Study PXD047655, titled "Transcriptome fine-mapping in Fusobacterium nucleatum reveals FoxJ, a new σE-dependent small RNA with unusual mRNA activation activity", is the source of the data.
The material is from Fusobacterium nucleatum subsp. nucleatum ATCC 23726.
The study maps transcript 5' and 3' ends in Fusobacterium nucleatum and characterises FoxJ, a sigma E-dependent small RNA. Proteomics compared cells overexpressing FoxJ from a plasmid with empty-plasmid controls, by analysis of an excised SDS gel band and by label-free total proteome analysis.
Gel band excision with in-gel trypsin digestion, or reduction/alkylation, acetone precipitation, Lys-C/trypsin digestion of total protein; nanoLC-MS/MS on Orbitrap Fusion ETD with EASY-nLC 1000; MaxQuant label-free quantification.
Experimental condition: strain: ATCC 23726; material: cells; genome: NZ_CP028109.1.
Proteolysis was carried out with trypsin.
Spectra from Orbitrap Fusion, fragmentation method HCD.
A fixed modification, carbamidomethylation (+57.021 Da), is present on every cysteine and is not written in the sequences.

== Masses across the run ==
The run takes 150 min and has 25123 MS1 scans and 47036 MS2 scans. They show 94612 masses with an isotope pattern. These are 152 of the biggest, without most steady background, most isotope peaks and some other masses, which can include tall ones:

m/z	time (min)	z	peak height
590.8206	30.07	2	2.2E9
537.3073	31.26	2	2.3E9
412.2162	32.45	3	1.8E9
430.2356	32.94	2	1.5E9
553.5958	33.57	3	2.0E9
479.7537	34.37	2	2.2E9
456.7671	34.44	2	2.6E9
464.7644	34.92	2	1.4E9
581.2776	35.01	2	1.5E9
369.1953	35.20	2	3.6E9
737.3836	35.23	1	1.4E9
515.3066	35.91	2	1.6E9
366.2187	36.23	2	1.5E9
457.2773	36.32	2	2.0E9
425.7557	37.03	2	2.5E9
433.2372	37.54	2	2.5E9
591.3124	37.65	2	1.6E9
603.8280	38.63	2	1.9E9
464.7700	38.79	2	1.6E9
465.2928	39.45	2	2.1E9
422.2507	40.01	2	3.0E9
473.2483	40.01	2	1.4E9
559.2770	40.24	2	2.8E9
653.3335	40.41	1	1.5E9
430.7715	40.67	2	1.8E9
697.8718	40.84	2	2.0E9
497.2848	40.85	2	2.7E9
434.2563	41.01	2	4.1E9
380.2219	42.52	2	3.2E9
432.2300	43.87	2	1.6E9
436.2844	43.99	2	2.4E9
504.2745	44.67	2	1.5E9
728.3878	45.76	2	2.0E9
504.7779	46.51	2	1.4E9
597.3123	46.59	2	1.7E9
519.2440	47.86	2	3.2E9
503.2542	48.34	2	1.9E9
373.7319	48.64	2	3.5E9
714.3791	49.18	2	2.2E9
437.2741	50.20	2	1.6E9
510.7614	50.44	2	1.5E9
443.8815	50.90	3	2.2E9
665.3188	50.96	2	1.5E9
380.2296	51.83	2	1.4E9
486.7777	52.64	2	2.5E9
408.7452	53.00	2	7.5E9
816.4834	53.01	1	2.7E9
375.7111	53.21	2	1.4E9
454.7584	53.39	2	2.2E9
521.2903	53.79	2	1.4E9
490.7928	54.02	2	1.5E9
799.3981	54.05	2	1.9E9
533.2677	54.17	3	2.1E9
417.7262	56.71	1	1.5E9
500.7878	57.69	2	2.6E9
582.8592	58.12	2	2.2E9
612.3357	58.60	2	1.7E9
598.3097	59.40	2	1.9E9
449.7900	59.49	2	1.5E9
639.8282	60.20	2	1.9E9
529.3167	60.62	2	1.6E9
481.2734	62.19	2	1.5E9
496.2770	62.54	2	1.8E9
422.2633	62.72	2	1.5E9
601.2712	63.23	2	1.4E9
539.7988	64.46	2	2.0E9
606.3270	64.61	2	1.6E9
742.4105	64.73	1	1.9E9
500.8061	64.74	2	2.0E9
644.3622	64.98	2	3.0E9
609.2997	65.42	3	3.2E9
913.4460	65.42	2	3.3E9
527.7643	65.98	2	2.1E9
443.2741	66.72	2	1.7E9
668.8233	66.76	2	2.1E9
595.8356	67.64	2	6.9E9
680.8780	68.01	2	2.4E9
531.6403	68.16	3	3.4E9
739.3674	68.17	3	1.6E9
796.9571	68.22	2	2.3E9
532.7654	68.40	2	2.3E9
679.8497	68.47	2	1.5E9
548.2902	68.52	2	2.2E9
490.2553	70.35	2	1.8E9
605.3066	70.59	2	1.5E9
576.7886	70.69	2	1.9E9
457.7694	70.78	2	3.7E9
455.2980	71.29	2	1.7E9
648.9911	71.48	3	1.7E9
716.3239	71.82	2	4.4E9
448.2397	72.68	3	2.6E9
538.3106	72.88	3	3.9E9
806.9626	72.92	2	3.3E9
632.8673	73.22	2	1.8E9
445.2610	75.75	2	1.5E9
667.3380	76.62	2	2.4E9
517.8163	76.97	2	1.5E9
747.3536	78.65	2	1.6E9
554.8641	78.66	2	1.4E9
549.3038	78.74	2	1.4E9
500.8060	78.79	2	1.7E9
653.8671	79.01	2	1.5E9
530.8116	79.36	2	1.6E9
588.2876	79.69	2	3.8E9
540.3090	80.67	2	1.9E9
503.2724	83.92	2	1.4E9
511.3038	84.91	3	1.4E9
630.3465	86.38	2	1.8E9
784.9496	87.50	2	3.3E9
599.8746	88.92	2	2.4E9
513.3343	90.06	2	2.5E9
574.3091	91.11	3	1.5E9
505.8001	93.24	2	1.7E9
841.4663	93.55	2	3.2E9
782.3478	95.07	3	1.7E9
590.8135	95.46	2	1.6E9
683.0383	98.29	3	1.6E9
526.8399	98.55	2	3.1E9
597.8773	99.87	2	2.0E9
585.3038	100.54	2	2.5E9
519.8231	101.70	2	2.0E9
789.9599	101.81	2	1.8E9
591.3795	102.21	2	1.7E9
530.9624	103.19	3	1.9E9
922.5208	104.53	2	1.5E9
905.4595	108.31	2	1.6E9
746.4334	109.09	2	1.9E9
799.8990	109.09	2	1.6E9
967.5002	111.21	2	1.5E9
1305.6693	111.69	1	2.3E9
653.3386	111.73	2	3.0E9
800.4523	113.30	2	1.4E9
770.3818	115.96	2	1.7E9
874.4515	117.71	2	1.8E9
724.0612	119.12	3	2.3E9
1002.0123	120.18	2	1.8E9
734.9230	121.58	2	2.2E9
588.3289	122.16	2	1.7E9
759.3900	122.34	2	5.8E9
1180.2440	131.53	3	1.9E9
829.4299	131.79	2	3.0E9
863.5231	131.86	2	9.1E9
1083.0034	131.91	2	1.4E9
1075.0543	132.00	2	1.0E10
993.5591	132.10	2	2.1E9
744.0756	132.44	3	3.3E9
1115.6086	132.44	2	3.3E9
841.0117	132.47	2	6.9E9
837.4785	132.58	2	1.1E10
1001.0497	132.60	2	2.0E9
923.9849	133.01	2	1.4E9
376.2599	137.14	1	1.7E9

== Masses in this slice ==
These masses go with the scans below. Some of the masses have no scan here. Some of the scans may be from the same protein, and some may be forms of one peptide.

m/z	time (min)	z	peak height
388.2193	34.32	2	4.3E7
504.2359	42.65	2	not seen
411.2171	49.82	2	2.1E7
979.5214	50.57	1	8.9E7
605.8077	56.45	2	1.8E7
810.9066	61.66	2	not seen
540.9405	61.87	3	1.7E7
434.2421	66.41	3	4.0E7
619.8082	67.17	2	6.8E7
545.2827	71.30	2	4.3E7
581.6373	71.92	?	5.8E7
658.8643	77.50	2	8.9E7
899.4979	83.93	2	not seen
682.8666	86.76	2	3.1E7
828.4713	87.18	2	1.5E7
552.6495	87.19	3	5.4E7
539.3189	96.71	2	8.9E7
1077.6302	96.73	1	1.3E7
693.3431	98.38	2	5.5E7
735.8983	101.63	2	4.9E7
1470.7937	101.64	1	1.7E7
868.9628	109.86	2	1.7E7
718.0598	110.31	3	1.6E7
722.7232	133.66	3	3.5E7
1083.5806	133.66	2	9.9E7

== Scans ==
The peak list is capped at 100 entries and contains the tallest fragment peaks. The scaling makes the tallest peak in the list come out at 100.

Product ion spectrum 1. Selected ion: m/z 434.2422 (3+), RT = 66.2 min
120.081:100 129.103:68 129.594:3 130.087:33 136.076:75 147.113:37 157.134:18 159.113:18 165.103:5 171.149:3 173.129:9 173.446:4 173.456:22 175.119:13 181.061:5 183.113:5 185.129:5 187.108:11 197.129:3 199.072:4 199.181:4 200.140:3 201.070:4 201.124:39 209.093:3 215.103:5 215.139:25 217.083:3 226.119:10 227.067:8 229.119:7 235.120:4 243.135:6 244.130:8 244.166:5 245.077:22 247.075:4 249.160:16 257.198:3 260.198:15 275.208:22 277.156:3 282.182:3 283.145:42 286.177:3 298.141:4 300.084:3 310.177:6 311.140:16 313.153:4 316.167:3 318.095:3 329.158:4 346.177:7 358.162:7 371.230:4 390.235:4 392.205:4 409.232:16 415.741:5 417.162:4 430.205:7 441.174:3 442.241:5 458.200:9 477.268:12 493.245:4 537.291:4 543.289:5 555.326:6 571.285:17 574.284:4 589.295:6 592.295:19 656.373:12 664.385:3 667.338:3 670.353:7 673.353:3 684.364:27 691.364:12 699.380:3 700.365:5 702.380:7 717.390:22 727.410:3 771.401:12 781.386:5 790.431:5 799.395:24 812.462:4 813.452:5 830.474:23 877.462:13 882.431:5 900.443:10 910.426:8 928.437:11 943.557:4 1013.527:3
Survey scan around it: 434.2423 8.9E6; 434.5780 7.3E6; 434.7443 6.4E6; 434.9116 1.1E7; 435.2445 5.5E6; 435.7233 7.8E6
Sequence: LEDLLGRDEIK
Assignment confidence: near certain
Lower-ranked matches: none
Peak annotations: 129.103 -> y1-H2O, 130.087 -> y1-NH3, 147.113 -> y1, 215.139 -> a2, 243.135 -> b2, 260.198 -> y2, 358.162 -> b3, 371.230 -> y3-H2O, 415.741 -> y7(2+), 699.380 -> y6-H2O, 700.365 -> y6-NH3, 717.390 -> y6, 812.462 -> y7-H2O, 813.452 -> y7-NH3, 830.474 -> y7, 943.557 -> y8
Further peaks fit a co-eluting peptide: FYISVVDSDKK/3 at m/z 434.23, with 275.208 -> y2, 311.140 -> b2, 390.235 -> y3, 477.268 -> y4, 592.295 -> y5, 691.364 -> y6, 790.431 -> y7, 877.462 -> y8

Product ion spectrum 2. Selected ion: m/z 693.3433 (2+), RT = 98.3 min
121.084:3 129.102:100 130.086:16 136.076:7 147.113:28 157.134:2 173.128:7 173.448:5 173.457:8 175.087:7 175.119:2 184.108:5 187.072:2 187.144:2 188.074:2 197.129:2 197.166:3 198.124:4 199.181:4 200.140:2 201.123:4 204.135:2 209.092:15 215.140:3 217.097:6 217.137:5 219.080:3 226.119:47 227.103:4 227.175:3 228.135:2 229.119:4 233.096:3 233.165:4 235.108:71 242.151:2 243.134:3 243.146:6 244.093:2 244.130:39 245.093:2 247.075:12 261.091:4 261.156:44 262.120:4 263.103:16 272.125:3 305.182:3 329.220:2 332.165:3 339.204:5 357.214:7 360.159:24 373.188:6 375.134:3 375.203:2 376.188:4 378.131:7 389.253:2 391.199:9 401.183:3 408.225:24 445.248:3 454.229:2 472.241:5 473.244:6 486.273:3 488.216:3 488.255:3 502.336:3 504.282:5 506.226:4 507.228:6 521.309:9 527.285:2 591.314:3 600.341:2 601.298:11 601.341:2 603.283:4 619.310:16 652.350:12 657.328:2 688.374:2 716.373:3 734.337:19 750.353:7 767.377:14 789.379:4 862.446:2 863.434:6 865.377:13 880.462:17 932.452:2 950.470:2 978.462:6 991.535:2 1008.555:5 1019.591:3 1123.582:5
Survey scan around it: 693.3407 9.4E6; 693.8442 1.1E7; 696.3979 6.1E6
Sequence: DFDKLDMLFNK
Assignment confidence: near certain
Lower-ranked matches: none
Peak annotations: 129.102 -> y1-H2O, 130.086 -> y1-NH3, 147.113 -> y1, 201.123 -> internal-LD-CO, 219.080 -> internal-DM-CO, 229.119 -> internal-LD, 235.108 -> a2, 243.146 -> y2-H2O, 244.130 -> y2-NH3, 245.093 -> b2-H2O, 247.075 -> internal-DM, 261.156 -> y2, 262.120 -> internal-FN, 263.103 -> b2, 357.214 -> internal-DKL, 360.159 -> internal-LDM, 375.203 -> internal-LFN, 378.131 -> b3, 391.199 -> y3-NH3, 408.225 -> y3, 472.241 -> internal-DKLD, 473.244 -> internal-LDML, 488.216 -> b4-H2O, 488.255 -> internal-KLDM, 504.282 -> y4-NH3, 506.226 -> b4, 507.228 -> internal-DMLF, 521.309 -> y4, 591.314 -> a5, 601.298 -> b5-H2O, 619.310 -> b5, 652.350 -> y5, 734.337 -> b6, 750.353 -> y6-NH3, 767.377 -> y6, 862.446 -> y7-H2O, 863.434 -> y7-NH3, 865.377 -> b7, 880.462 -> y7, 950.470 -> a8, 978.462 -> b8, 991.535 -> y8-NH3, 1008.555 -> y8, 1123.582 -> y9
Further peaks fit a co-eluting peptide: MENLIANDGVGEIAFLNKK/3 at m/z 692.70, with 261.091 -> b2, 375.134 -> b3, 389.253 -> y3, 502.336 -> y4, 1019.591 -> y9

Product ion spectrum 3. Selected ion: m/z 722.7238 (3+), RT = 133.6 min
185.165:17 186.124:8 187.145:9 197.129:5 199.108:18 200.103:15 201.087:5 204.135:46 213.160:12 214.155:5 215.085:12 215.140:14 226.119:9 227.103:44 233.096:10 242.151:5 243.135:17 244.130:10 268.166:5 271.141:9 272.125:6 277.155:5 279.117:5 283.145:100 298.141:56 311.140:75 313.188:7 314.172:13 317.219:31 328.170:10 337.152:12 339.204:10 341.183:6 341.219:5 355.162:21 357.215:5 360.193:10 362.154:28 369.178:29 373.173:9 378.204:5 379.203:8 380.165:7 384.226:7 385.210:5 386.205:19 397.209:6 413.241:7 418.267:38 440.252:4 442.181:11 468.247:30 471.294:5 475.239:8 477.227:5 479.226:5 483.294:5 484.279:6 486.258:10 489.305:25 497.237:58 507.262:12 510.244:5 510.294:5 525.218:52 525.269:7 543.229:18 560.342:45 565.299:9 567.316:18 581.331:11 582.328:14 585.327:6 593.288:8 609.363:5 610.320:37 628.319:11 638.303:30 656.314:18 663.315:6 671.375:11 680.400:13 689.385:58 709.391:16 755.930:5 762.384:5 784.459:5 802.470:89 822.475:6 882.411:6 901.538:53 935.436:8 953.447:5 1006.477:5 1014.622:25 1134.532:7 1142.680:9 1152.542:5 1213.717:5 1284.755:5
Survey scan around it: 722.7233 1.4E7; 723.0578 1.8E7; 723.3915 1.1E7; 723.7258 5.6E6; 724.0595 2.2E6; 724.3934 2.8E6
Sequence: YFMTIPEAAQLVIEAATIGK
Assignment confidence: near certain
Lower-ranked matches: none
Peak annotations: 185.165 -> internal-LV-CO, 186.124 -> y2-H2O, 187.145 -> internal-TI-CO, 197.129 -> internal-TI-H2O, 199.108 -> internal-PE-CO, 200.103 -> internal-AQ, 201.087 -> internal-EA, 204.135 -> y2, 213.160 -> internal-LV, 214.155 -> internal-QL-CO, 215.085 -> internal-MT-H2O, 215.140 -> internal-TI, 226.119 -> internal-AAT-H2O, 227.103 -> internal-PE, 233.096 -> internal-MT, 242.151 -> internal-QL, 243.135 -> internal-IE, 244.130 -> internal-AAT, 271.141 -> internal-AAQ, 272.125 -> internal-EAA, 279.117 -> internal-FM, 283.145 -> a2, 298.141 -> internal-PEA, 311.140 -> b2, 313.188 -> internal-AQL, 314.172 -> internal-IEA, 317.219 -> y3, 341.219 -> internal-QLV, 357.215 -> internal-AATI, 362.154 -> internal-FMT-H2O, 369.178 -> internal-PEAA, 373.173 -> internal-EAAT, 380.165 -> internal-FMT, 384.226 -> internal-AAQL, 385.210 -> internal-IEAA, 413.241 -> internal-VIEA, 418.267 -> y4, 442.181 -> b3, 471.294 -> y5-H2O, 489.305 -> y5, 497.237 -> internal-PEAAQ, 525.218 -> b4-H2O, 543.229 -> b4, 560.342 -> y6, 610.320 -> internal-PEAAQL, 628.319 -> a5, 638.303 -> b5-H2O, 656.314 -> b5, 671.375 -> y7-H2O, 689.385 -> y7, 755.930 -> y15(2+), 784.459 -> y8-H2O, 802.470 -> y8, 882.411 -> b7, 901.538 -> y9, 935.436 -> b8-H2O, 953.447 -> b8, 1006.477 -> b9-H2O, 1014.622 -> y10, 1134.532 -> b10-H2O, 1142.680 -> y11, 1152.542 -> b10, 1213.717 -> y12, 1284.755 -> y13

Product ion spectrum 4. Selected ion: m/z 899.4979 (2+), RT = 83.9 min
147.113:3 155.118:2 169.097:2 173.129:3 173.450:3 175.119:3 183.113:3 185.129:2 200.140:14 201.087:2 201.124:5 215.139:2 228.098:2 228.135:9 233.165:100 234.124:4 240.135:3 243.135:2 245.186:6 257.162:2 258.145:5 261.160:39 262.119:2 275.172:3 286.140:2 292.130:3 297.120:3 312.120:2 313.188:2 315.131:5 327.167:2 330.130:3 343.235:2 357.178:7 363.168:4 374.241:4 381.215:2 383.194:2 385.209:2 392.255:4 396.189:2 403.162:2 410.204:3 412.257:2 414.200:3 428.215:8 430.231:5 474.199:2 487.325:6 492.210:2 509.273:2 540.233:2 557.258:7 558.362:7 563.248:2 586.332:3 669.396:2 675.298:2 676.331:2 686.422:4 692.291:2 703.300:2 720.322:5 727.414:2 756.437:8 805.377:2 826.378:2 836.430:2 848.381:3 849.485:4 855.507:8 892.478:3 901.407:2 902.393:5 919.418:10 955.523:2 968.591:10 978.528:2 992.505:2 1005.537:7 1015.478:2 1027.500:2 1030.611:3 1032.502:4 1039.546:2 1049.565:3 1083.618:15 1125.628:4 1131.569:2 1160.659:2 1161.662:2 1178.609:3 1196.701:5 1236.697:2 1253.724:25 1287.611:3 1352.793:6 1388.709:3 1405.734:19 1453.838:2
Sequence: LSGSTVGIDIVGLRPGEK
Assignment confidence: very likely
Lower-ranked matches: none
Peak annotations: 147.113 -> y1, 173.129 -> a2, 183.113 -> b2-H2O, 201.124 -> b2, 240.135 -> b3-H2O, 258.145 -> b3, 286.140 -> internal-GID, 327.167 -> b4-H2O, 385.209 -> internal-VGID, 428.215 -> b5-H2O, 430.231 -> y4, 586.332 -> y5, 756.437 -> y7, 855.507 -> y8, 968.591 -> y9, 1083.618 -> y10, 1196.701 -> y11, 1236.697 -> y12-NH3, 1253.724 -> y12, 1352.793 -> y13, 1453.838 -> y14

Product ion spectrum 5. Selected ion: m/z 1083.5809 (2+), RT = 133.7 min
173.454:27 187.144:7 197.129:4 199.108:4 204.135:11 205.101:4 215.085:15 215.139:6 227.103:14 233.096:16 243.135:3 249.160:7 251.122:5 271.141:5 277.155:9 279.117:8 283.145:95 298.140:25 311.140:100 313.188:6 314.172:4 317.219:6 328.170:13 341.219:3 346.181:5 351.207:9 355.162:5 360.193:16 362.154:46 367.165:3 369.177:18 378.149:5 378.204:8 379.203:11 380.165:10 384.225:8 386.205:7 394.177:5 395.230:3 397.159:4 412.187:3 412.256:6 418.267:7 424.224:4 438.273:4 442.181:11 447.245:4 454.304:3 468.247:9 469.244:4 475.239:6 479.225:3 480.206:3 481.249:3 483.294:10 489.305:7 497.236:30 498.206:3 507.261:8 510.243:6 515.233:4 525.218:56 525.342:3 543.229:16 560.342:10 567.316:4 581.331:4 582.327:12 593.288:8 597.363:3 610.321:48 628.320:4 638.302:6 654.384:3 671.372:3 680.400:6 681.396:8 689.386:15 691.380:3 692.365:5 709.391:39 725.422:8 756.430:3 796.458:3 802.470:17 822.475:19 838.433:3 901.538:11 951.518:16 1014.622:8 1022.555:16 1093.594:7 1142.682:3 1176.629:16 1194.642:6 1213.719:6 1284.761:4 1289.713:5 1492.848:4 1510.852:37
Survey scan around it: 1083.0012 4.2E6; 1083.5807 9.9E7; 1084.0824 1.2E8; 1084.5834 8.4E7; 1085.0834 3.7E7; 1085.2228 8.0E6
Same neutral mass as scan 3, at another charge and at about the same time. The peaks in common include that scan's y6, y7, y8, y9, y10, y11, y12 and y13.
Sequence: YFMTIPEAAQLVIEAATIGK
Assignment confidence: near certain
Lower-ranked matches: none
Peak annotations: 204.135 -> y2, 271.141 -> internal-AAQ, 283.145 -> a2, 298.140 -> internal-PEA, 311.140 -> b2, 313.188 -> internal-AQL, 314.172 -> internal-IEA, 317.219 -> y3, 328.170 -> internal-MTI-H2O, 341.219 -> internal-QLV, 346.181 -> internal-MTI, 362.154 -> internal-FMT-H2O, 369.177 -> internal-PEAA, 380.165 -> internal-FMT, 384.225 -> internal-AAQL, 412.256 -> internal-AQLV, 418.267 -> y4, 442.181 -> b3, 454.304 -> internal-QLVI, 489.305 -> y5, 497.236 -> internal-PEAAQ, 515.233 -> a4, 525.218 -> b4-H2O, 543.229 -> b4, 560.342 -> y6, 610.321 -> internal-PEAAQL, 638.302 -> b5-H2O, 671.372 -> y7-H2O, 689.386 -> y7, 802.470 -> y8, 901.538 -> y9, 1014.622 -> y10, 1142.682 -> y11, 1213.719 -> y12, 1284.761 -> y13, 1492.848 -> y15-H2O, 1510.852 -> y15

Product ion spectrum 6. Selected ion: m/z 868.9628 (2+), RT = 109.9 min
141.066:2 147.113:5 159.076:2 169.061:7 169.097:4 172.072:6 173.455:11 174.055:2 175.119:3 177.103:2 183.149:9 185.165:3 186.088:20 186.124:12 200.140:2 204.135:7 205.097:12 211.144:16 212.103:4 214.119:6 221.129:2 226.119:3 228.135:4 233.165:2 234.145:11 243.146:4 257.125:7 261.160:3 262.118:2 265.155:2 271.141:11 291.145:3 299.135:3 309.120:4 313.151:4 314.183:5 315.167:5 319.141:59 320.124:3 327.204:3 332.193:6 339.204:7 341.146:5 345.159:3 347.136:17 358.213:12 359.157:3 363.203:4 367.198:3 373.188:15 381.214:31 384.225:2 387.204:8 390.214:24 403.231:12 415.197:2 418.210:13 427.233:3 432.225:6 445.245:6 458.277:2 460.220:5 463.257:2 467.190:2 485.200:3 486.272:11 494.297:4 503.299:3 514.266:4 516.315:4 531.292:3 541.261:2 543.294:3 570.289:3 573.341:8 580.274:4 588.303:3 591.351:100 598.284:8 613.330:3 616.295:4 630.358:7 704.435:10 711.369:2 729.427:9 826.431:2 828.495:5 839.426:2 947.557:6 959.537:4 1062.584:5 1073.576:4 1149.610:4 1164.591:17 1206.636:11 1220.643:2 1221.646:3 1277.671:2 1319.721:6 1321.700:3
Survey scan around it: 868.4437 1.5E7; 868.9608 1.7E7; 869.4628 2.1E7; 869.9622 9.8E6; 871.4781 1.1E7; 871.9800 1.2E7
Sequence: FGNVLGSN[Deamidated]GSVIPIFSK
Assignment confidence: near certain
Lower-ranked matches: none
Peak annotations: 147.113 -> y1, 172.072 -> internal-GN, 177.103 -> a2, 183.149 -> internal-IP-CO, 186.124 -> internal-NV-CO, 205.097 -> b2, 211.144 -> internal-IP, 214.119 -> internal-NV, 233.165 -> internal-IF-CO, 234.145 -> y2, 261.160 -> internal-IF, 271.141 -> internal-GNV, 291.145 -> a3, 319.141 -> b3, 327.204 -> internal-NVL, 358.213 -> internal-PIF, 359.157 -> internal-N[Deamidated]GSV, 363.203 -> y3-H2O, 381.214 -> y3, 384.225 -> internal-GNVL, 390.214 -> a4, 418.210 -> b4, 445.245 -> internal-PIFS, 494.297 -> y4, 503.299 -> a5, 514.266 -> b5-NH3, 531.292 -> b5, 573.341 -> y5-H2O, 591.351 -> y5, 704.435 -> y6, 947.557 -> y9, 1062.584 -> y10, 1149.610 -> y11, 1206.636 -> y12, 1319.721 -> y13

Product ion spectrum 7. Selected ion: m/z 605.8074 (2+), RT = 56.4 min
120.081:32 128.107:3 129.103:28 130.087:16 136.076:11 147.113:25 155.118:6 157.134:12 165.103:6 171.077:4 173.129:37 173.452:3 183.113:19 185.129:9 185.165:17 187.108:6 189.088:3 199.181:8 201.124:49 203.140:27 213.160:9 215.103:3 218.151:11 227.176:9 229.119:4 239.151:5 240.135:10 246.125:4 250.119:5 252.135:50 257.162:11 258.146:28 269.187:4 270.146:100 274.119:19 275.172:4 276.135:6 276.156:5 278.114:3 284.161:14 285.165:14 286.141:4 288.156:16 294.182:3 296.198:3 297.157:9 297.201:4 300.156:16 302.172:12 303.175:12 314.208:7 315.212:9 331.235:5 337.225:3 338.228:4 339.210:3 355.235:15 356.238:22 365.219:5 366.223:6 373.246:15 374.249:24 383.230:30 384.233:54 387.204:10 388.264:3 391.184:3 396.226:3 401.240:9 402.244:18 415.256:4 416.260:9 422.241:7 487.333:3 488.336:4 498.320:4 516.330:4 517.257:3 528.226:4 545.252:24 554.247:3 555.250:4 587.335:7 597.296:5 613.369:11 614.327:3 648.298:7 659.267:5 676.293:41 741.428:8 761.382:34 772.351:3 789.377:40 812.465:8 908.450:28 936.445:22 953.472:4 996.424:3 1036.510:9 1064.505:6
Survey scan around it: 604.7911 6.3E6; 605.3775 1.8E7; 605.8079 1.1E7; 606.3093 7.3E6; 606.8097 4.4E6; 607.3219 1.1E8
Sequence: RVCEMIFQK
Assignment confidence: near certain
Lower-ranked matches: none
Peak annotations: 120.081 -> immonium F, 129.103 -> y1-H2O, 130.087 -> y1-NH3, 147.113 -> y1, 239.151 -> b2-NH3, 257.162 -> y2-H2O, 258.146 -> y2-NH3, 275.172 -> y2, 422.241 -> y3, 517.257 -> a4, 528.226 -> b4-NH3, 545.252 -> b4, 597.296 -> precursor-NH3(2+), 648.298 -> a5, 659.267 -> b5-NH3, 676.293 -> b5, 761.382 -> a6, 772.351 -> b6-NH3, 789.377 -> b6, 908.450 -> a7, 936.445 -> b7, 1036.510 -> a8, 1064.505 -> b8

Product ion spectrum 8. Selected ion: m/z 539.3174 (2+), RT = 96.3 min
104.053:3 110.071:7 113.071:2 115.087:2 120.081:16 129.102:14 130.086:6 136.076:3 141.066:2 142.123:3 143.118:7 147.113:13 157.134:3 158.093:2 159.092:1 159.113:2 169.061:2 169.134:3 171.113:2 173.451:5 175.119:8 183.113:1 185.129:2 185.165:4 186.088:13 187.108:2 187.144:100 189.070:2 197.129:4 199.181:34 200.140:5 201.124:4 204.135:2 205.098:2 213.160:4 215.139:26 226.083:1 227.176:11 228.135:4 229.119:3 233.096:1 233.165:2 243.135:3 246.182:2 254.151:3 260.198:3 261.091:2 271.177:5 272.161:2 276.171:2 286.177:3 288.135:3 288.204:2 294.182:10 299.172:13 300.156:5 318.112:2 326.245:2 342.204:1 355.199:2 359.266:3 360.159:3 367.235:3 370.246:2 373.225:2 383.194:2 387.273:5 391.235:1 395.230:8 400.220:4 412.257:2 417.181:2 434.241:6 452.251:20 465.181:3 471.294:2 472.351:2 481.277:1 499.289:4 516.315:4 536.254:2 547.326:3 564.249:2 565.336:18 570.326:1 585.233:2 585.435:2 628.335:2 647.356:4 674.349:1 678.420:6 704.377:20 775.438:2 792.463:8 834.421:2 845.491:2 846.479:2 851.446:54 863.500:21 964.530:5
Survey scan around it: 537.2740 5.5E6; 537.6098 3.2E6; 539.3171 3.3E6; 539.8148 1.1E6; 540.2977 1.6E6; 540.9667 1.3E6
Sequence: TLANIIGTFK
Assignment confidence: near certain
Lower-ranked matches: none
Peak annotations: 120.081 -> immonium F, 129.102 -> y1-H2O, 130.086 -> y1-NH3, 143.118 -> internal-IG-CO, 147.113 -> y1, 157.134 -> internal-LA-CO, 158.093 -> internal-AN-CO, 171.113 -> internal-IG, 185.129 -> internal-LA, 186.088 -> internal-AN, 187.144 -> a2, 197.129 -> b2-H2O, 199.181 -> internal-II-CO, 200.140 -> internal-NI-CO, 215.139 -> b2, 227.176 -> internal-II, 228.135 -> internal-NI, 254.151 -> internal-IGT-H2O, 272.161 -> internal-IGT, 276.171 -> y2-H2O, 286.177 -> b3, 294.182 -> y2, 299.172 -> internal-LAN, 383.194 -> b4-NH3, 395.230 -> y3, 400.220 -> b4, 412.257 -> internal-LANI, 434.241 -> y4-H2O, 452.251 -> y4, 547.326 -> y5-H2O, 565.336 -> y5, 678.420 -> y6, 775.438 -> y7-NH3, 792.463 -> y7, 845.491 -> y8-H2O, 846.479 -> y8-NH3, 863.500 -> y8

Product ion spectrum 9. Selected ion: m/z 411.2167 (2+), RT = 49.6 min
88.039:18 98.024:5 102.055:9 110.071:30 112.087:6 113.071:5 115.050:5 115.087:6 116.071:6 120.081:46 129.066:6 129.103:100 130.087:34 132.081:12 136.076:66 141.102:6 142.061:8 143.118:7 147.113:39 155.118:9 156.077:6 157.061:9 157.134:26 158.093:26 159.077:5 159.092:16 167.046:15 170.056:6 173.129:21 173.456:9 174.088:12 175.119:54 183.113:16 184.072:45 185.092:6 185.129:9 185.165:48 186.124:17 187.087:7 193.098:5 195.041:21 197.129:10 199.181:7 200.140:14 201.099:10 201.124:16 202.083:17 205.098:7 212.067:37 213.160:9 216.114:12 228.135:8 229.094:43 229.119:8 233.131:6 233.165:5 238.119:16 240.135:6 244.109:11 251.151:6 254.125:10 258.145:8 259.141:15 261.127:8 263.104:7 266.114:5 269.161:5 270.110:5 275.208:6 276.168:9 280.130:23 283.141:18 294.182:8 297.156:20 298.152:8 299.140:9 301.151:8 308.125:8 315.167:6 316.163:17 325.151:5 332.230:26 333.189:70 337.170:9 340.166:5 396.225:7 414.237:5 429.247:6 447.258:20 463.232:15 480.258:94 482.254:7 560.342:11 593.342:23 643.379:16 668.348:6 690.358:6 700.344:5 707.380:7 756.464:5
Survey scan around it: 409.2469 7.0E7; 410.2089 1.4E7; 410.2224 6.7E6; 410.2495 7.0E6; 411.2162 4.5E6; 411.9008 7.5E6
Sequence: NNIFGTR
Assignment confidence: near certain
Lower-ranked matches: none
Peak annotations: 112.087 -> immonium R-NH3, 120.081 -> immonium F, 158.093 -> y1-NH3, 175.119 -> y1, 201.099 -> a2, 212.067 -> b2-NH3, 229.094 -> b2, 259.141 -> y2-NH3, 276.168 -> y2, 316.163 -> y3-NH3, 325.151 -> b3-NH3, 333.189 -> y3, 463.232 -> y4-NH3, 480.258 -> y4, 593.342 -> y5, 690.358 -> y6-NH3, 707.380 -> y6
Further peaks fit a co-eluting peptide: VINSIM[Oxidation]LDGKK/3 at m/z 411.90, with 147.113 -> y1, 213.160 -> b2, 275.208 -> y2, 332.230 -> y3, 414.237 -> b4, 447.258 -> y4, 560.342 -> y5

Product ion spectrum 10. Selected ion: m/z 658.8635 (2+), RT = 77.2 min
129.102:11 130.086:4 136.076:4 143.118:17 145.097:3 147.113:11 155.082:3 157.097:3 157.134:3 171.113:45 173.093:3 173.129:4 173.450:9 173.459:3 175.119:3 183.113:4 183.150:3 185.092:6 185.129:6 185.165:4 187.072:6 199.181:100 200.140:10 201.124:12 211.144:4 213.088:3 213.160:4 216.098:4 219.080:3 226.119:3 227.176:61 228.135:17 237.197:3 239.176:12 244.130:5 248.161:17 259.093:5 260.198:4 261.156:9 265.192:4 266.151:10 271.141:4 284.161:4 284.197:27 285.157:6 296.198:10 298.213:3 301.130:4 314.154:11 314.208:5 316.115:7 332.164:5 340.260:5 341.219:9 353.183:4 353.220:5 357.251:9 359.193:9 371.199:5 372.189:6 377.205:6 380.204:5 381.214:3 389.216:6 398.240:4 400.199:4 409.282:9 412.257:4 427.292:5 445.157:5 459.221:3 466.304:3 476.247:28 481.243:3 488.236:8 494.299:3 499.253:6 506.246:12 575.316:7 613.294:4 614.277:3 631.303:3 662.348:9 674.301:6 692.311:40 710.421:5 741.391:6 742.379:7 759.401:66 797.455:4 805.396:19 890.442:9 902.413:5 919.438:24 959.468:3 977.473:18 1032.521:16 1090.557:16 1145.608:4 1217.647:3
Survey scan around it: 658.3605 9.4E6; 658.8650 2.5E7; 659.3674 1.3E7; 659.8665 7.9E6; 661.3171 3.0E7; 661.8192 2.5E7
Sequence: IIISMPSVSQNK
Assignment confidence: near certain
Lower-ranked matches: none
Peak annotations: 129.102 -> y1-H2O, 130.086 -> y1-NH3, 147.113 -> y1, 157.097 -> internal-PS-CO, 173.129 -> internal-IS-CO, 183.113 -> internal-IS-H2O, 185.092 -> internal-PS, 199.181 -> a2, 201.124 -> internal-IS, 216.098 -> internal-SQ, 219.080 -> internal-SM, 227.176 -> b2, 244.130 -> y2-NH3, 261.156 -> y2, 266.151 -> internal-PSV-H2O, 284.161 -> internal-PSV, 296.198 -> internal-IIS-H2O, 314.154 -> internal-ISM-H2O, 314.208 -> internal-IIS, 332.164 -> internal-ISM, 340.260 -> b3, 371.199 -> y7-H2O(2+), 372.189 -> y3-NH3, 380.204 -> y7(2+), 389.216 -> y3, 409.282 -> b4-H2O, 427.292 -> b4, 459.221 -> y4-NH3, 476.247 -> y4, 499.253 -> internal-PSVSQ, 575.316 -> y5, 613.294 -> internal-PSVSQN, 662.348 -> y6, 741.391 -> y7-H2O, 742.379 -> y7-NH3, 759.401 -> y7, 890.442 -> y8, 959.468 -> y9-H2O, 977.473 -> y9, 1090.557 -> y10
Further peaks fit a co-eluting peptide: VALLNIGEEETK/2 at m/z 658.36, with 171.113 -> b2, 248.161 -> y2, 284.197 -> b3, 377.205 -> y3, 506.246 -> y4, 692.311 -> y6, 805.396 -> y7, 919.438 -> y8, 1032.521 -> y9, 1145.608 -> y10

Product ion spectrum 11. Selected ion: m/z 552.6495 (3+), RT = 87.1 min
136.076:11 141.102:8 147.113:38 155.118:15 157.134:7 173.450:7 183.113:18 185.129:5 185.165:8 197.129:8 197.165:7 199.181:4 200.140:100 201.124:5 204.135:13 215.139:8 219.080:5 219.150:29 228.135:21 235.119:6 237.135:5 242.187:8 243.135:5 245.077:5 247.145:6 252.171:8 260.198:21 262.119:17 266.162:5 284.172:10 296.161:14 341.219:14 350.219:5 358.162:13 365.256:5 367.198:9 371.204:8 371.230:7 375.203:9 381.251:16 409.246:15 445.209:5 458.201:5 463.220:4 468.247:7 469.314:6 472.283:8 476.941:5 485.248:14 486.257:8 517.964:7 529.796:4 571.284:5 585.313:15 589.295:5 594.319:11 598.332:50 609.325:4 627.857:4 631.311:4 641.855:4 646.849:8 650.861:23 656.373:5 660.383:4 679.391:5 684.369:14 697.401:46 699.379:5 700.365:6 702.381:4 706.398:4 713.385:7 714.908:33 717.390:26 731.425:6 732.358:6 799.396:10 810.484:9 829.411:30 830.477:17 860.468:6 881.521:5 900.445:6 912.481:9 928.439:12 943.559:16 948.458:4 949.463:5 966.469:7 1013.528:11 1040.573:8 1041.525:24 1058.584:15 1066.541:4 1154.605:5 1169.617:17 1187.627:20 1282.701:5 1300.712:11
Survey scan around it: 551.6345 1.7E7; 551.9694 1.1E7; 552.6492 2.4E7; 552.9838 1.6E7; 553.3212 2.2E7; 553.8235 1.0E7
Compared with scan 1, this peptide measures about 355.22 Da heavier. Shared peaks include that scan's y1, y2, y6, y7 and y8. Moved by the same mass: scan 1's b3 to 713.385 (b6 here).
Sequence: NIKLEDLLGRDEIK
Assignment confidence: near certain
Lower-ranked matches: none
Peak annotations: 147.113 -> y1, 200.140 -> a2, 228.135 -> b2, 242.187 -> y2-H2O, 260.198 -> y2, 358.162 -> internal-LED, 371.230 -> y3-H2O, 458.201 -> internal-GRDE, 469.314 -> b4, 472.283 -> y8(2+), 476.941 -> y12(3+), 486.257 -> y4-H2O, 529.796 -> y9(2+), 585.313 -> y10-H2O(2+), 594.319 -> y10(2+), 641.855 -> y11-H2O(2+), 650.861 -> y11(2+), 699.379 -> y6-H2O, 700.365 -> y6-NH3, 706.398 -> y12-NH3(2+), 713.385 -> b6, 714.908 -> y12(2+), 717.390 -> y6, 830.477 -> y7, 943.559 -> y8, 1040.573 -> y9-H2O, 1058.584 -> y9, 1169.617 -> y10-H2O, 1187.627 -> y10, 1282.701 -> y11-H2O, 1300.712 -> y11
Further peaks fit a co-eluting peptide: VFNLLVHPTYTYGK/3 at m/z 551.30, with 204.135 -> y2, 247.145 -> b2, 367.198 -> y3, 468.247 -> y4, 631.311 -> y5, 732.358 -> y6, 829.411 -> y7, 966.469 -> y8

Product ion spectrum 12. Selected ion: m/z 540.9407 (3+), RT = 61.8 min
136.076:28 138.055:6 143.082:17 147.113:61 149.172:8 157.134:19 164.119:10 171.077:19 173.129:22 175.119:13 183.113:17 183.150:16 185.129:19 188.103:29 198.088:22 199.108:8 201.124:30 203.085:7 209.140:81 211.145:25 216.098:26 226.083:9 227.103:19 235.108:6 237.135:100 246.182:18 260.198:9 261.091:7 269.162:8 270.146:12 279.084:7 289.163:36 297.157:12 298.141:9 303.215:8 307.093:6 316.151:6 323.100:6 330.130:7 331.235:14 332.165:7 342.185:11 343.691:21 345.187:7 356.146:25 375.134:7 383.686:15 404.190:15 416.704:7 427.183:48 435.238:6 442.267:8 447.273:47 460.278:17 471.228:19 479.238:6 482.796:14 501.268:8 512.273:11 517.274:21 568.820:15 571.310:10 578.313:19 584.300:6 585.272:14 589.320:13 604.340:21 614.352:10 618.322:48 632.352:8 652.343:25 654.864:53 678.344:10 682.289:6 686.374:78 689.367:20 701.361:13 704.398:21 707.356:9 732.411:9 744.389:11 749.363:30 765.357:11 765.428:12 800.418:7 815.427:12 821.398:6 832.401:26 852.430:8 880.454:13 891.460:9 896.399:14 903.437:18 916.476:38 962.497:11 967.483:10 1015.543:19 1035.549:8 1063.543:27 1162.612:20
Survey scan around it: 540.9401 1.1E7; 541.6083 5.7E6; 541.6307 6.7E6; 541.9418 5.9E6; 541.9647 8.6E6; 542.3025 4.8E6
Sequence: HVPLMENNPEEAIK
Assignment confidence: near certain
Lower-ranked matches: none
Peak annotations: 147.113 -> y1, 209.140 -> a2, 237.135 -> b2, 260.198 -> y2, 330.130 -> internal-EEA, 331.235 -> y3, 342.185 -> internal-PLM, 343.691 -> y6(2+), 356.146 -> internal-PEE, 375.134 -> internal-MEN, 427.183 -> internal-PEEA, 442.267 -> y4-H2O, 447.273 -> b4, 460.278 -> y4, 471.228 -> internal-PLME, 571.310 -> y5-H2O, 578.313 -> b5, 585.272 -> internal-PLMEN, 589.320 -> y5, 686.374 -> y6, 707.356 -> b6, 800.418 -> y7, 821.398 -> b7
Further peaks fit a co-eluting peptide: LSDLGSGIYR/2 at m/z 540.79, with 175.119 -> y1, 201.124 -> b2, 316.151 -> b3, 652.343 -> y6, 765.428 -> y7, 880.454 -> y8, 967.483 -> y9

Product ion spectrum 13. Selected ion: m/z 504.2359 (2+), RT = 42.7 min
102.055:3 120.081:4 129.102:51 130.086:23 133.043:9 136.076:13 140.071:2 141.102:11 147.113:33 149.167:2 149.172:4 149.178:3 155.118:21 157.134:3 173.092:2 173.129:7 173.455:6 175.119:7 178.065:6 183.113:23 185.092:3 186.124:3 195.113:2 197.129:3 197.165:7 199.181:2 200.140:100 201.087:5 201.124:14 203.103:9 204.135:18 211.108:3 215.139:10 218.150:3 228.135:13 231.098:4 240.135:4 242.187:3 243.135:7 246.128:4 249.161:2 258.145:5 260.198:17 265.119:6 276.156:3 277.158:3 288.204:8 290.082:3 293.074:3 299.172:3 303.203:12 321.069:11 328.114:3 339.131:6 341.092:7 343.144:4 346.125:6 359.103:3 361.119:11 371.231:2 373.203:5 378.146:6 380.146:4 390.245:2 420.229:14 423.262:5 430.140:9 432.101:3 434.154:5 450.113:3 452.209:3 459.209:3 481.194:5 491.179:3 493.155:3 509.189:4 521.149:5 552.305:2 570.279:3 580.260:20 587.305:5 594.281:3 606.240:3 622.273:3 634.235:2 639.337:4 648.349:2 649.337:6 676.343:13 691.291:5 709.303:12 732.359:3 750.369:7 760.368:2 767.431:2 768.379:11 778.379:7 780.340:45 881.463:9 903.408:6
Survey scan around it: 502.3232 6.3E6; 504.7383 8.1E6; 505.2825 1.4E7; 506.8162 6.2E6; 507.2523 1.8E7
Sequence: NIAECCLK
Assignment confidence: near certain
Lower-ranked matches: none
Peak annotations: 102.055 -> immonium E, 129.102 -> y1-H2O, 130.086 -> y1-NH3, 133.043 -> immonium C(cam), 147.113 -> y1, 200.140 -> a2, 211.108 -> b2-NH3, 228.135 -> b2, 242.187 -> y2-H2O, 260.198 -> y2, 299.172 -> b3, 361.119 -> internal-AEC, 420.229 -> y3, 432.101 -> internal-ECC-H2O, 434.154 -> internal-CCL, 450.113 -> internal-ECC, 521.149 -> internal-AECC, 580.260 -> y4, 691.291 -> y5-H2O, 709.303 -> y5, 780.340 -> y6

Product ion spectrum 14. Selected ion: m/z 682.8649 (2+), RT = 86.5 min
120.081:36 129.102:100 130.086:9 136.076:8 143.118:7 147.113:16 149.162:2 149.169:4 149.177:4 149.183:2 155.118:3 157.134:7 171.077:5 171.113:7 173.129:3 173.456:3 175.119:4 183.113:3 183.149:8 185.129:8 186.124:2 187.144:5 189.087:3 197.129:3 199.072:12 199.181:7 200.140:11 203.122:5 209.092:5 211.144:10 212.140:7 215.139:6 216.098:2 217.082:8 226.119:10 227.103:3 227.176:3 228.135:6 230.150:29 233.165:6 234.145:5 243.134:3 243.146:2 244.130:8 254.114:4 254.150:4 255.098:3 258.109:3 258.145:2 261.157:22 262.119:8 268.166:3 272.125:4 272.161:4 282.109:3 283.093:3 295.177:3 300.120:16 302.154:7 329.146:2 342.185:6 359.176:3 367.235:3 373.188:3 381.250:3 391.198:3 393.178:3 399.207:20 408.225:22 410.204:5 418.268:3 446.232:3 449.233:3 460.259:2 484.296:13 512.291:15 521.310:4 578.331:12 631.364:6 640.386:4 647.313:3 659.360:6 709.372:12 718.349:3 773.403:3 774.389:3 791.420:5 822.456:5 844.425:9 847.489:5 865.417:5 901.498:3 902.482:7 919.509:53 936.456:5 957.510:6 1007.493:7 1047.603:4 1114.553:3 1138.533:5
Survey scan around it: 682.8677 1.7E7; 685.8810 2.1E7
Sequence: DLQKLDMLFNK
Assignment confidence: very likely
Lower-ranked matches: none
Peak annotations: 120.081 -> immonium F, 129.102 -> y1-H2O, 130.086 -> y1-NH3, 147.113 -> y1, 243.146 -> y2-H2O, 244.130 -> y2-NH3, 261.157 -> y2, 391.198 -> y3-NH3, 408.225 -> y3, 521.310 -> y4, 844.425 -> b7, 957.510 -> b8

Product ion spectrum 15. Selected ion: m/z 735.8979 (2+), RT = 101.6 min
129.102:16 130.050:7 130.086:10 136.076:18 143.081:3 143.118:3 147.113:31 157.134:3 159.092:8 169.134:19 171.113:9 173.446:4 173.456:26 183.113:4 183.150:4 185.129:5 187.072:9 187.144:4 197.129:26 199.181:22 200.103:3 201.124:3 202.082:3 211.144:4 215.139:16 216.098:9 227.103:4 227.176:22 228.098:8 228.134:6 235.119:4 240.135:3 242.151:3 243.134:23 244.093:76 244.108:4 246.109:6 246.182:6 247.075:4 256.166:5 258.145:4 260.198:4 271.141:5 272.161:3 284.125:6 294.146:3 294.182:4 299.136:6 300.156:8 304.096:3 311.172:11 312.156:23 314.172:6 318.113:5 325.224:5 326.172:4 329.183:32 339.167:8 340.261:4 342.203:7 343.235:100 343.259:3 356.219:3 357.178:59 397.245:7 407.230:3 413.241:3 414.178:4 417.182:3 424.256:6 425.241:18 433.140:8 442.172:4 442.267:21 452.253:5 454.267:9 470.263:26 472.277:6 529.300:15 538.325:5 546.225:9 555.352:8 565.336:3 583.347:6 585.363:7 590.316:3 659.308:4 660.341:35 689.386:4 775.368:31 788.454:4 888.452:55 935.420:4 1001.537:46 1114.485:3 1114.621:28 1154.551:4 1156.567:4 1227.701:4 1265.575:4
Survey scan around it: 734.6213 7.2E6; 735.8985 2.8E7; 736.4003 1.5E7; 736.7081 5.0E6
Sequence: GGEILILDMGEPVK
Assignment confidence: near certain
Lower-ranked matches: none
Peak annotations: 129.102 -> y1-H2O, 130.086 -> y1-NH3, 147.113 -> y1, 169.134 -> internal-PV-CO, 187.072 -> internal-GE, 197.129 -> internal-PV, 199.181 -> internal-IL-CO, 215.139 -> internal-EI-CO, 216.098 -> a3, 227.103 -> internal-EP, 227.176 -> internal-IL, 243.134 -> internal-EI, 244.093 -> b3, 246.182 -> y2, 247.075 -> internal-DM, 284.125 -> internal-GEP, 300.156 -> internal-GEI, 304.096 -> internal-DMG, 318.113 -> internal-MGE, 325.224 -> y3-H2O, 326.172 -> internal-EPV, 329.183 -> a4, 339.167 -> b4-H2O, 340.261 -> internal-ILI, 342.203 -> internal-ILD, 343.235 -> y3, 356.219 -> internal-EIL, 357.178 -> b4, 413.241 -> internal-GEIL, 417.182 -> internal-LDMG, 433.140 -> internal-DMGE, 442.267 -> a5, 452.253 -> b5-H2O, 454.267 -> y4-H2O, 470.263 -> b5, 472.277 -> y4, 529.300 -> y5, 555.352 -> a6, 565.336 -> b6-H2O, 583.347 -> b6, 660.341 -> y6, 775.368 -> y7, 888.452 -> y8, 1001.537 -> y9, 1114.621 -> y10, 1227.701 -> y11

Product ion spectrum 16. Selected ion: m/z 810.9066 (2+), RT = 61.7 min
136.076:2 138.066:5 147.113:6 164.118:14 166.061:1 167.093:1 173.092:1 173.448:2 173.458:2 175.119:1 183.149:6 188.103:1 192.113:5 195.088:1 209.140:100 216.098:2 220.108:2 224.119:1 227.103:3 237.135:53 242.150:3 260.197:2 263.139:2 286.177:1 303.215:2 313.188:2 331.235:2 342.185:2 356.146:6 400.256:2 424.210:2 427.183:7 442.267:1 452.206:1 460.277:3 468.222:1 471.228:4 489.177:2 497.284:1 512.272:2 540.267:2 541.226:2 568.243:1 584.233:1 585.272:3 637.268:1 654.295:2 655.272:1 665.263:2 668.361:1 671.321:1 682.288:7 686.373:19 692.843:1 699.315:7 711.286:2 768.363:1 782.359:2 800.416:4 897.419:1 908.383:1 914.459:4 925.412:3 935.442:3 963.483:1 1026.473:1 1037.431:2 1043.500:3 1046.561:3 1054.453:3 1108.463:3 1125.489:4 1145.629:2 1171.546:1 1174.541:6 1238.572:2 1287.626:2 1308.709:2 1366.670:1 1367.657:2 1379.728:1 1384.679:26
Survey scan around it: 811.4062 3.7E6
The same neutral mass as scan 12, in a different charge state and at about the same time. Shared peaks include scan 12's b2, y1, y2, y3, y4, y6 and y7.
Sequence: HVPLMENNPEEAIK
Assignment confidence: near certain
Lower-ranked matches: none
Peak annotations: 147.113 -> y1, 209.140 -> a2, 227.103 -> internal-PE, 237.135 -> b2, 260.197 -> y2, 331.235 -> y3, 342.185 -> internal-PLM, 356.146 -> internal-PEE, 427.183 -> internal-PEEA, 442.267 -> y4-H2O, 460.277 -> y4, 468.222 -> b8(2+), 471.228 -> internal-PLME, 489.177 -> internal-MENN, 540.267 -> internal-PEEAI, 585.272 -> internal-PLMEN, 668.361 -> y6-H2O, 686.373 -> y6, 692.843 -> y12(2+), 699.315 -> internal-PLMENN, 800.416 -> y7, 914.459 -> y8, 935.442 -> b8, 1026.473 -> y9-NH3, 1043.500 -> y9, 1174.541 -> y10, 1287.626 -> y11, 1366.670 -> y12-H2O, 1367.657 -> y12-NH3, 1384.679 -> y12

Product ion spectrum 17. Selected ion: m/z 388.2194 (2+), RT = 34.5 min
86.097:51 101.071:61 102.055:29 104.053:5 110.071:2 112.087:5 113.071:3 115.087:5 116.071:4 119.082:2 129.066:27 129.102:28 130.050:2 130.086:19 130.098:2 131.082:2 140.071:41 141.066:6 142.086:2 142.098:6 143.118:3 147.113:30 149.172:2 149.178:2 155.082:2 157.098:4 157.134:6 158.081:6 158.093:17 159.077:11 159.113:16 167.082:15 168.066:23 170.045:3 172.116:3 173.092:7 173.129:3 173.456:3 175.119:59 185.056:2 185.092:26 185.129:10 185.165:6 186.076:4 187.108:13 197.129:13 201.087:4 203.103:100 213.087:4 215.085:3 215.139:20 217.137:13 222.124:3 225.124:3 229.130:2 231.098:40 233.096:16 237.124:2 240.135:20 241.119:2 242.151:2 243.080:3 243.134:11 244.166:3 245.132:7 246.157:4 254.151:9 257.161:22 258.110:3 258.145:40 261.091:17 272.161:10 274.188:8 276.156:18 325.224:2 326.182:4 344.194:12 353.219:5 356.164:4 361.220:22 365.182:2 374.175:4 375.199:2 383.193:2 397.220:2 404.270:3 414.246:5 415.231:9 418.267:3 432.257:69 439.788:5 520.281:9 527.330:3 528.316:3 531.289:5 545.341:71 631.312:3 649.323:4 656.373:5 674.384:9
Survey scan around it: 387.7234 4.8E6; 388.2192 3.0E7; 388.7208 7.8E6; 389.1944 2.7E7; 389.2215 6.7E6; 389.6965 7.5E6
Sequence: TEIASVR
Assignment confidence: near certain
Lower-ranked matches: none
Peak annotations: 86.097 -> immonium L/I, 102.055 -> immonium E, 112.087 -> immonium R-NH3, 131.082 -> internal-AS-CO, 141.066 -> internal-AS-H2O, 157.134 -> internal-IA-CO, 158.093 -> y1-NH3, 159.077 -> internal-AS, 159.113 -> internal-SV-CO, 175.119 -> y1, 185.129 -> internal-IA, 187.108 -> internal-SV, 203.103 -> a2, 213.087 -> b2-H2O, 215.139 -> internal-EI-CO, 225.124 -> internal-EI-H2O, 231.098 -> b2, 240.135 -> internal-ASV-H2O, 243.134 -> internal-EI, 254.151 -> internal-IAS-H2O, 257.161 -> y2-NH3, 258.145 -> internal-ASV, 272.161 -> internal-IAS, 274.188 -> y2, 344.194 -> y3-NH3, 361.220 -> y3, 414.246 -> y4-H2O, 415.231 -> y4-NH3, 432.257 -> y4, 527.330 -> y5-H2O, 528.316 -> y5-NH3, 545.341 -> y5, 656.373 -> y6-H2O, 674.384 -> y6

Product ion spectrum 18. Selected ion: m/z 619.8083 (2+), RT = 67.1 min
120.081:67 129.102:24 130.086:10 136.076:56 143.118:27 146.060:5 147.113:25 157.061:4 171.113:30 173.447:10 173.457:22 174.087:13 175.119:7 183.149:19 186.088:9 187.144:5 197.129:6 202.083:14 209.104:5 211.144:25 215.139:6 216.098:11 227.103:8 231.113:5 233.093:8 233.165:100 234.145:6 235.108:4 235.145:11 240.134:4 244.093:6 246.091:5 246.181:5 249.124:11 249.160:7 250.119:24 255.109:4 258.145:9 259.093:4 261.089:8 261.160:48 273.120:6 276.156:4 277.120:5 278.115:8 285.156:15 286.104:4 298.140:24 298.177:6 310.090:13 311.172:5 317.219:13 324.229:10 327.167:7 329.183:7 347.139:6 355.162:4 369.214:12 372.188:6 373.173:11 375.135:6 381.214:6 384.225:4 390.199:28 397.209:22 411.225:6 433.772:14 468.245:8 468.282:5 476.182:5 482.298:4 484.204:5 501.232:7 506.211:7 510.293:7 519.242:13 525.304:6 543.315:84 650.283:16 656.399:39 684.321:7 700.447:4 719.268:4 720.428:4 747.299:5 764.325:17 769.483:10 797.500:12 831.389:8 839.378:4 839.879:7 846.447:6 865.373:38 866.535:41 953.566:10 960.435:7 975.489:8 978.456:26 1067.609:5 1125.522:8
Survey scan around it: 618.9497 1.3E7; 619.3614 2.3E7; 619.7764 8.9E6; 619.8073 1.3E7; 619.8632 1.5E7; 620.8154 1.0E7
Sequence: IFITNMENEK
Assignment confidence: near certain
Lower-ranked matches: none
Peak annotations: 120.081 -> immonium F, 129.102 -> y1-H2O, 130.086 -> y1-NH3, 147.113 -> y1, 233.165 -> a2, 258.145 -> y2-H2O, 261.160 -> b2, 276.156 -> y2, 311.172 -> internal-ITN-H2O, 329.183 -> internal-ITN, 347.139 -> internal-TNM, 372.188 -> y3-H2O, 373.173 -> y3-NH3, 375.135 -> internal-NME, 390.199 -> y3, 476.182 -> internal-TNME, 501.232 -> y4-H2O, 519.242 -> y4, 650.283 -> y5, 747.299 -> y6-NH3, 764.325 -> y6, 865.373 -> y7, 978.456 -> y8, 1125.522 -> y9
Further peaks fit a co-eluting peptide: VANSPILPEAVK/2 at m/z 619.36, with 171.113 -> b2, 246.181 -> y2, 285.156 -> b3, 317.219 -> y3, 543.315 -> y5, 656.399 -> y6, 769.483 -> y7, 866.535 -> y8, 953.566 -> y9, 1067.609 -> y10

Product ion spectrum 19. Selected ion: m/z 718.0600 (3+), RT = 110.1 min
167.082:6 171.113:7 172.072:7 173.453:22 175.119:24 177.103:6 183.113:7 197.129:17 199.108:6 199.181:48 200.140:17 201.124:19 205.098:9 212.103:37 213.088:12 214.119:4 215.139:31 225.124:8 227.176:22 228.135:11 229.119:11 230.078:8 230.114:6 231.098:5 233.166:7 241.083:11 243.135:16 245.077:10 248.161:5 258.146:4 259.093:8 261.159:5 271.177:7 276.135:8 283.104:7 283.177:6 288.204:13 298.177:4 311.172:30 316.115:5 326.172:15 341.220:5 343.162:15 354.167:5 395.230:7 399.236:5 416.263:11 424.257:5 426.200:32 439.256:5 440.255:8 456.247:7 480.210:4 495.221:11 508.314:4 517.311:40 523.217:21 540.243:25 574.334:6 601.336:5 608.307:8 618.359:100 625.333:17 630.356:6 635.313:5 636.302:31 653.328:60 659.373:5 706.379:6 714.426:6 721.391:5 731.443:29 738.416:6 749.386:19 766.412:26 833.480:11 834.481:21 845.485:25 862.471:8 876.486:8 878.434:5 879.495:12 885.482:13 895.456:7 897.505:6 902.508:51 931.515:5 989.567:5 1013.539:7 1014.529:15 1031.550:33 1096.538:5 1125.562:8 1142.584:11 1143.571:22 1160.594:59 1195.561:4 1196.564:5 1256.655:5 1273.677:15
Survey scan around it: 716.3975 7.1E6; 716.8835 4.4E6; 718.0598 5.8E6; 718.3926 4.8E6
Sequence: ILPNVDNLIEEGNLTTQLR
Assignment confidence: near certain
Lower-ranked matches: none
Peak annotations: 172.072 -> internal-GN, 175.119 -> y1, 197.129 -> internal-LT-H2O, 199.181 -> a2, 200.140 -> internal-NL-CO, 212.103 -> internal-PN, 214.119 -> internal-NV, 215.139 -> internal-LT, 225.124 -> internal-IE-H2O, 227.176 -> b2, 228.135 -> internal-NL, 230.078 -> internal-DN, 230.114 -> internal-TQ, 231.098 -> internal-EE-CO, 241.083 -> internal-EE-H2O, 243.135 -> internal-IE, 259.093 -> internal-EE, 271.177 -> y2-NH3, 288.204 -> y2, 311.172 -> internal-PNV, 316.115 -> internal-EEG, 341.220 -> internal-NLI, 343.162 -> internal-DNL, 399.236 -> y3-NH3, 416.263 -> y3, 424.257 -> internal-LPNV, 426.200 -> internal-PNVD, 456.247 -> internal-DNLI, 517.311 -> y4, 540.243 -> internal-PNVDN, 601.336 -> y5-NH3, 618.359 -> y5, 653.328 -> internal-PNVDNL, 731.443 -> y6, 738.416 -> a7, 749.386 -> b7-NH3, 766.412 -> b7, 845.485 -> y7, 862.471 -> b8-NH3, 879.495 -> b8, 885.482 -> y8-NH3, 902.508 -> y8, 1013.539 -> y9-H2O, 1014.529 -> y9-NH3, 1031.550 -> y9, 1142.584 -> y10-H2O, 1143.571 -> y10-NH3, 1160.594 -> y10, 1256.655 -> y11-NH3, 1273.677 -> y11

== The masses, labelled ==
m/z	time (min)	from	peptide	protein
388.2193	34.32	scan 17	TEIASVR	cap5D
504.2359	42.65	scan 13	NIAECCLK	cap5D
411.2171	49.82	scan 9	NNIFGTR	cap5D
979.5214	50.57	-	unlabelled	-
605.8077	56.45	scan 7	RVCEMIFQK	cap5D
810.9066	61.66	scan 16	HVPLMENNPEEAIK	cap5D
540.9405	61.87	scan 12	HVPLMENNPEEAIK	cap5D
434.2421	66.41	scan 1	LEDLLGRDEIK	cap5D
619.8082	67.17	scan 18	IFITNMENEK	cap5D
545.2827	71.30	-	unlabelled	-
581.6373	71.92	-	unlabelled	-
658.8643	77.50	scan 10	IIISMPSVSQNK	cap5D
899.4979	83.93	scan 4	LSGSTVGIDIVGLRPGEK	cap5D
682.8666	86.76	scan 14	DLQKLDMLFNK	a variant or close relative of cap5D
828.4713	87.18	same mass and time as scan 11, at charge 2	NIKLEDLLGRDEIK	cap5D
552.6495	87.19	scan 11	NIKLEDLLGRDEIK	cap5D
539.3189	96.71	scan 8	TLANIIGTFK	cap5D
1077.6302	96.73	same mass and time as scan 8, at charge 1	TLANIIGTFK	cap5D
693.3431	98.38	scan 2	DFDKLDMLFNK	cap5D
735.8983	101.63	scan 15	GGEILILDMGEPVK	cap5D
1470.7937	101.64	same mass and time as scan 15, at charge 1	GGEILILDMGEPVK	cap5D
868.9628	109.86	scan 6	FGNVLGSN[Deamidated]GSVIPIFSK	cap5D
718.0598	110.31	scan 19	ILPNVDNLIEEGNLTTQLR	cap5D
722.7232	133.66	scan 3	YFMTIPEAAQLVIEAATIGK	cap5D
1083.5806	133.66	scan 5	YFMTIPEAAQLVIEAATIGK	cap5D

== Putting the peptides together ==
- Scans 1, 2, 3, 4, 5, 6, 7, 8, 9, 10, 11, 12, 13, 14, 15, 16, 17, 18 and 19: 17 peptides of Polysaccharide biosynthesis protein (cap5D, D5RFH5) or of its close relatives.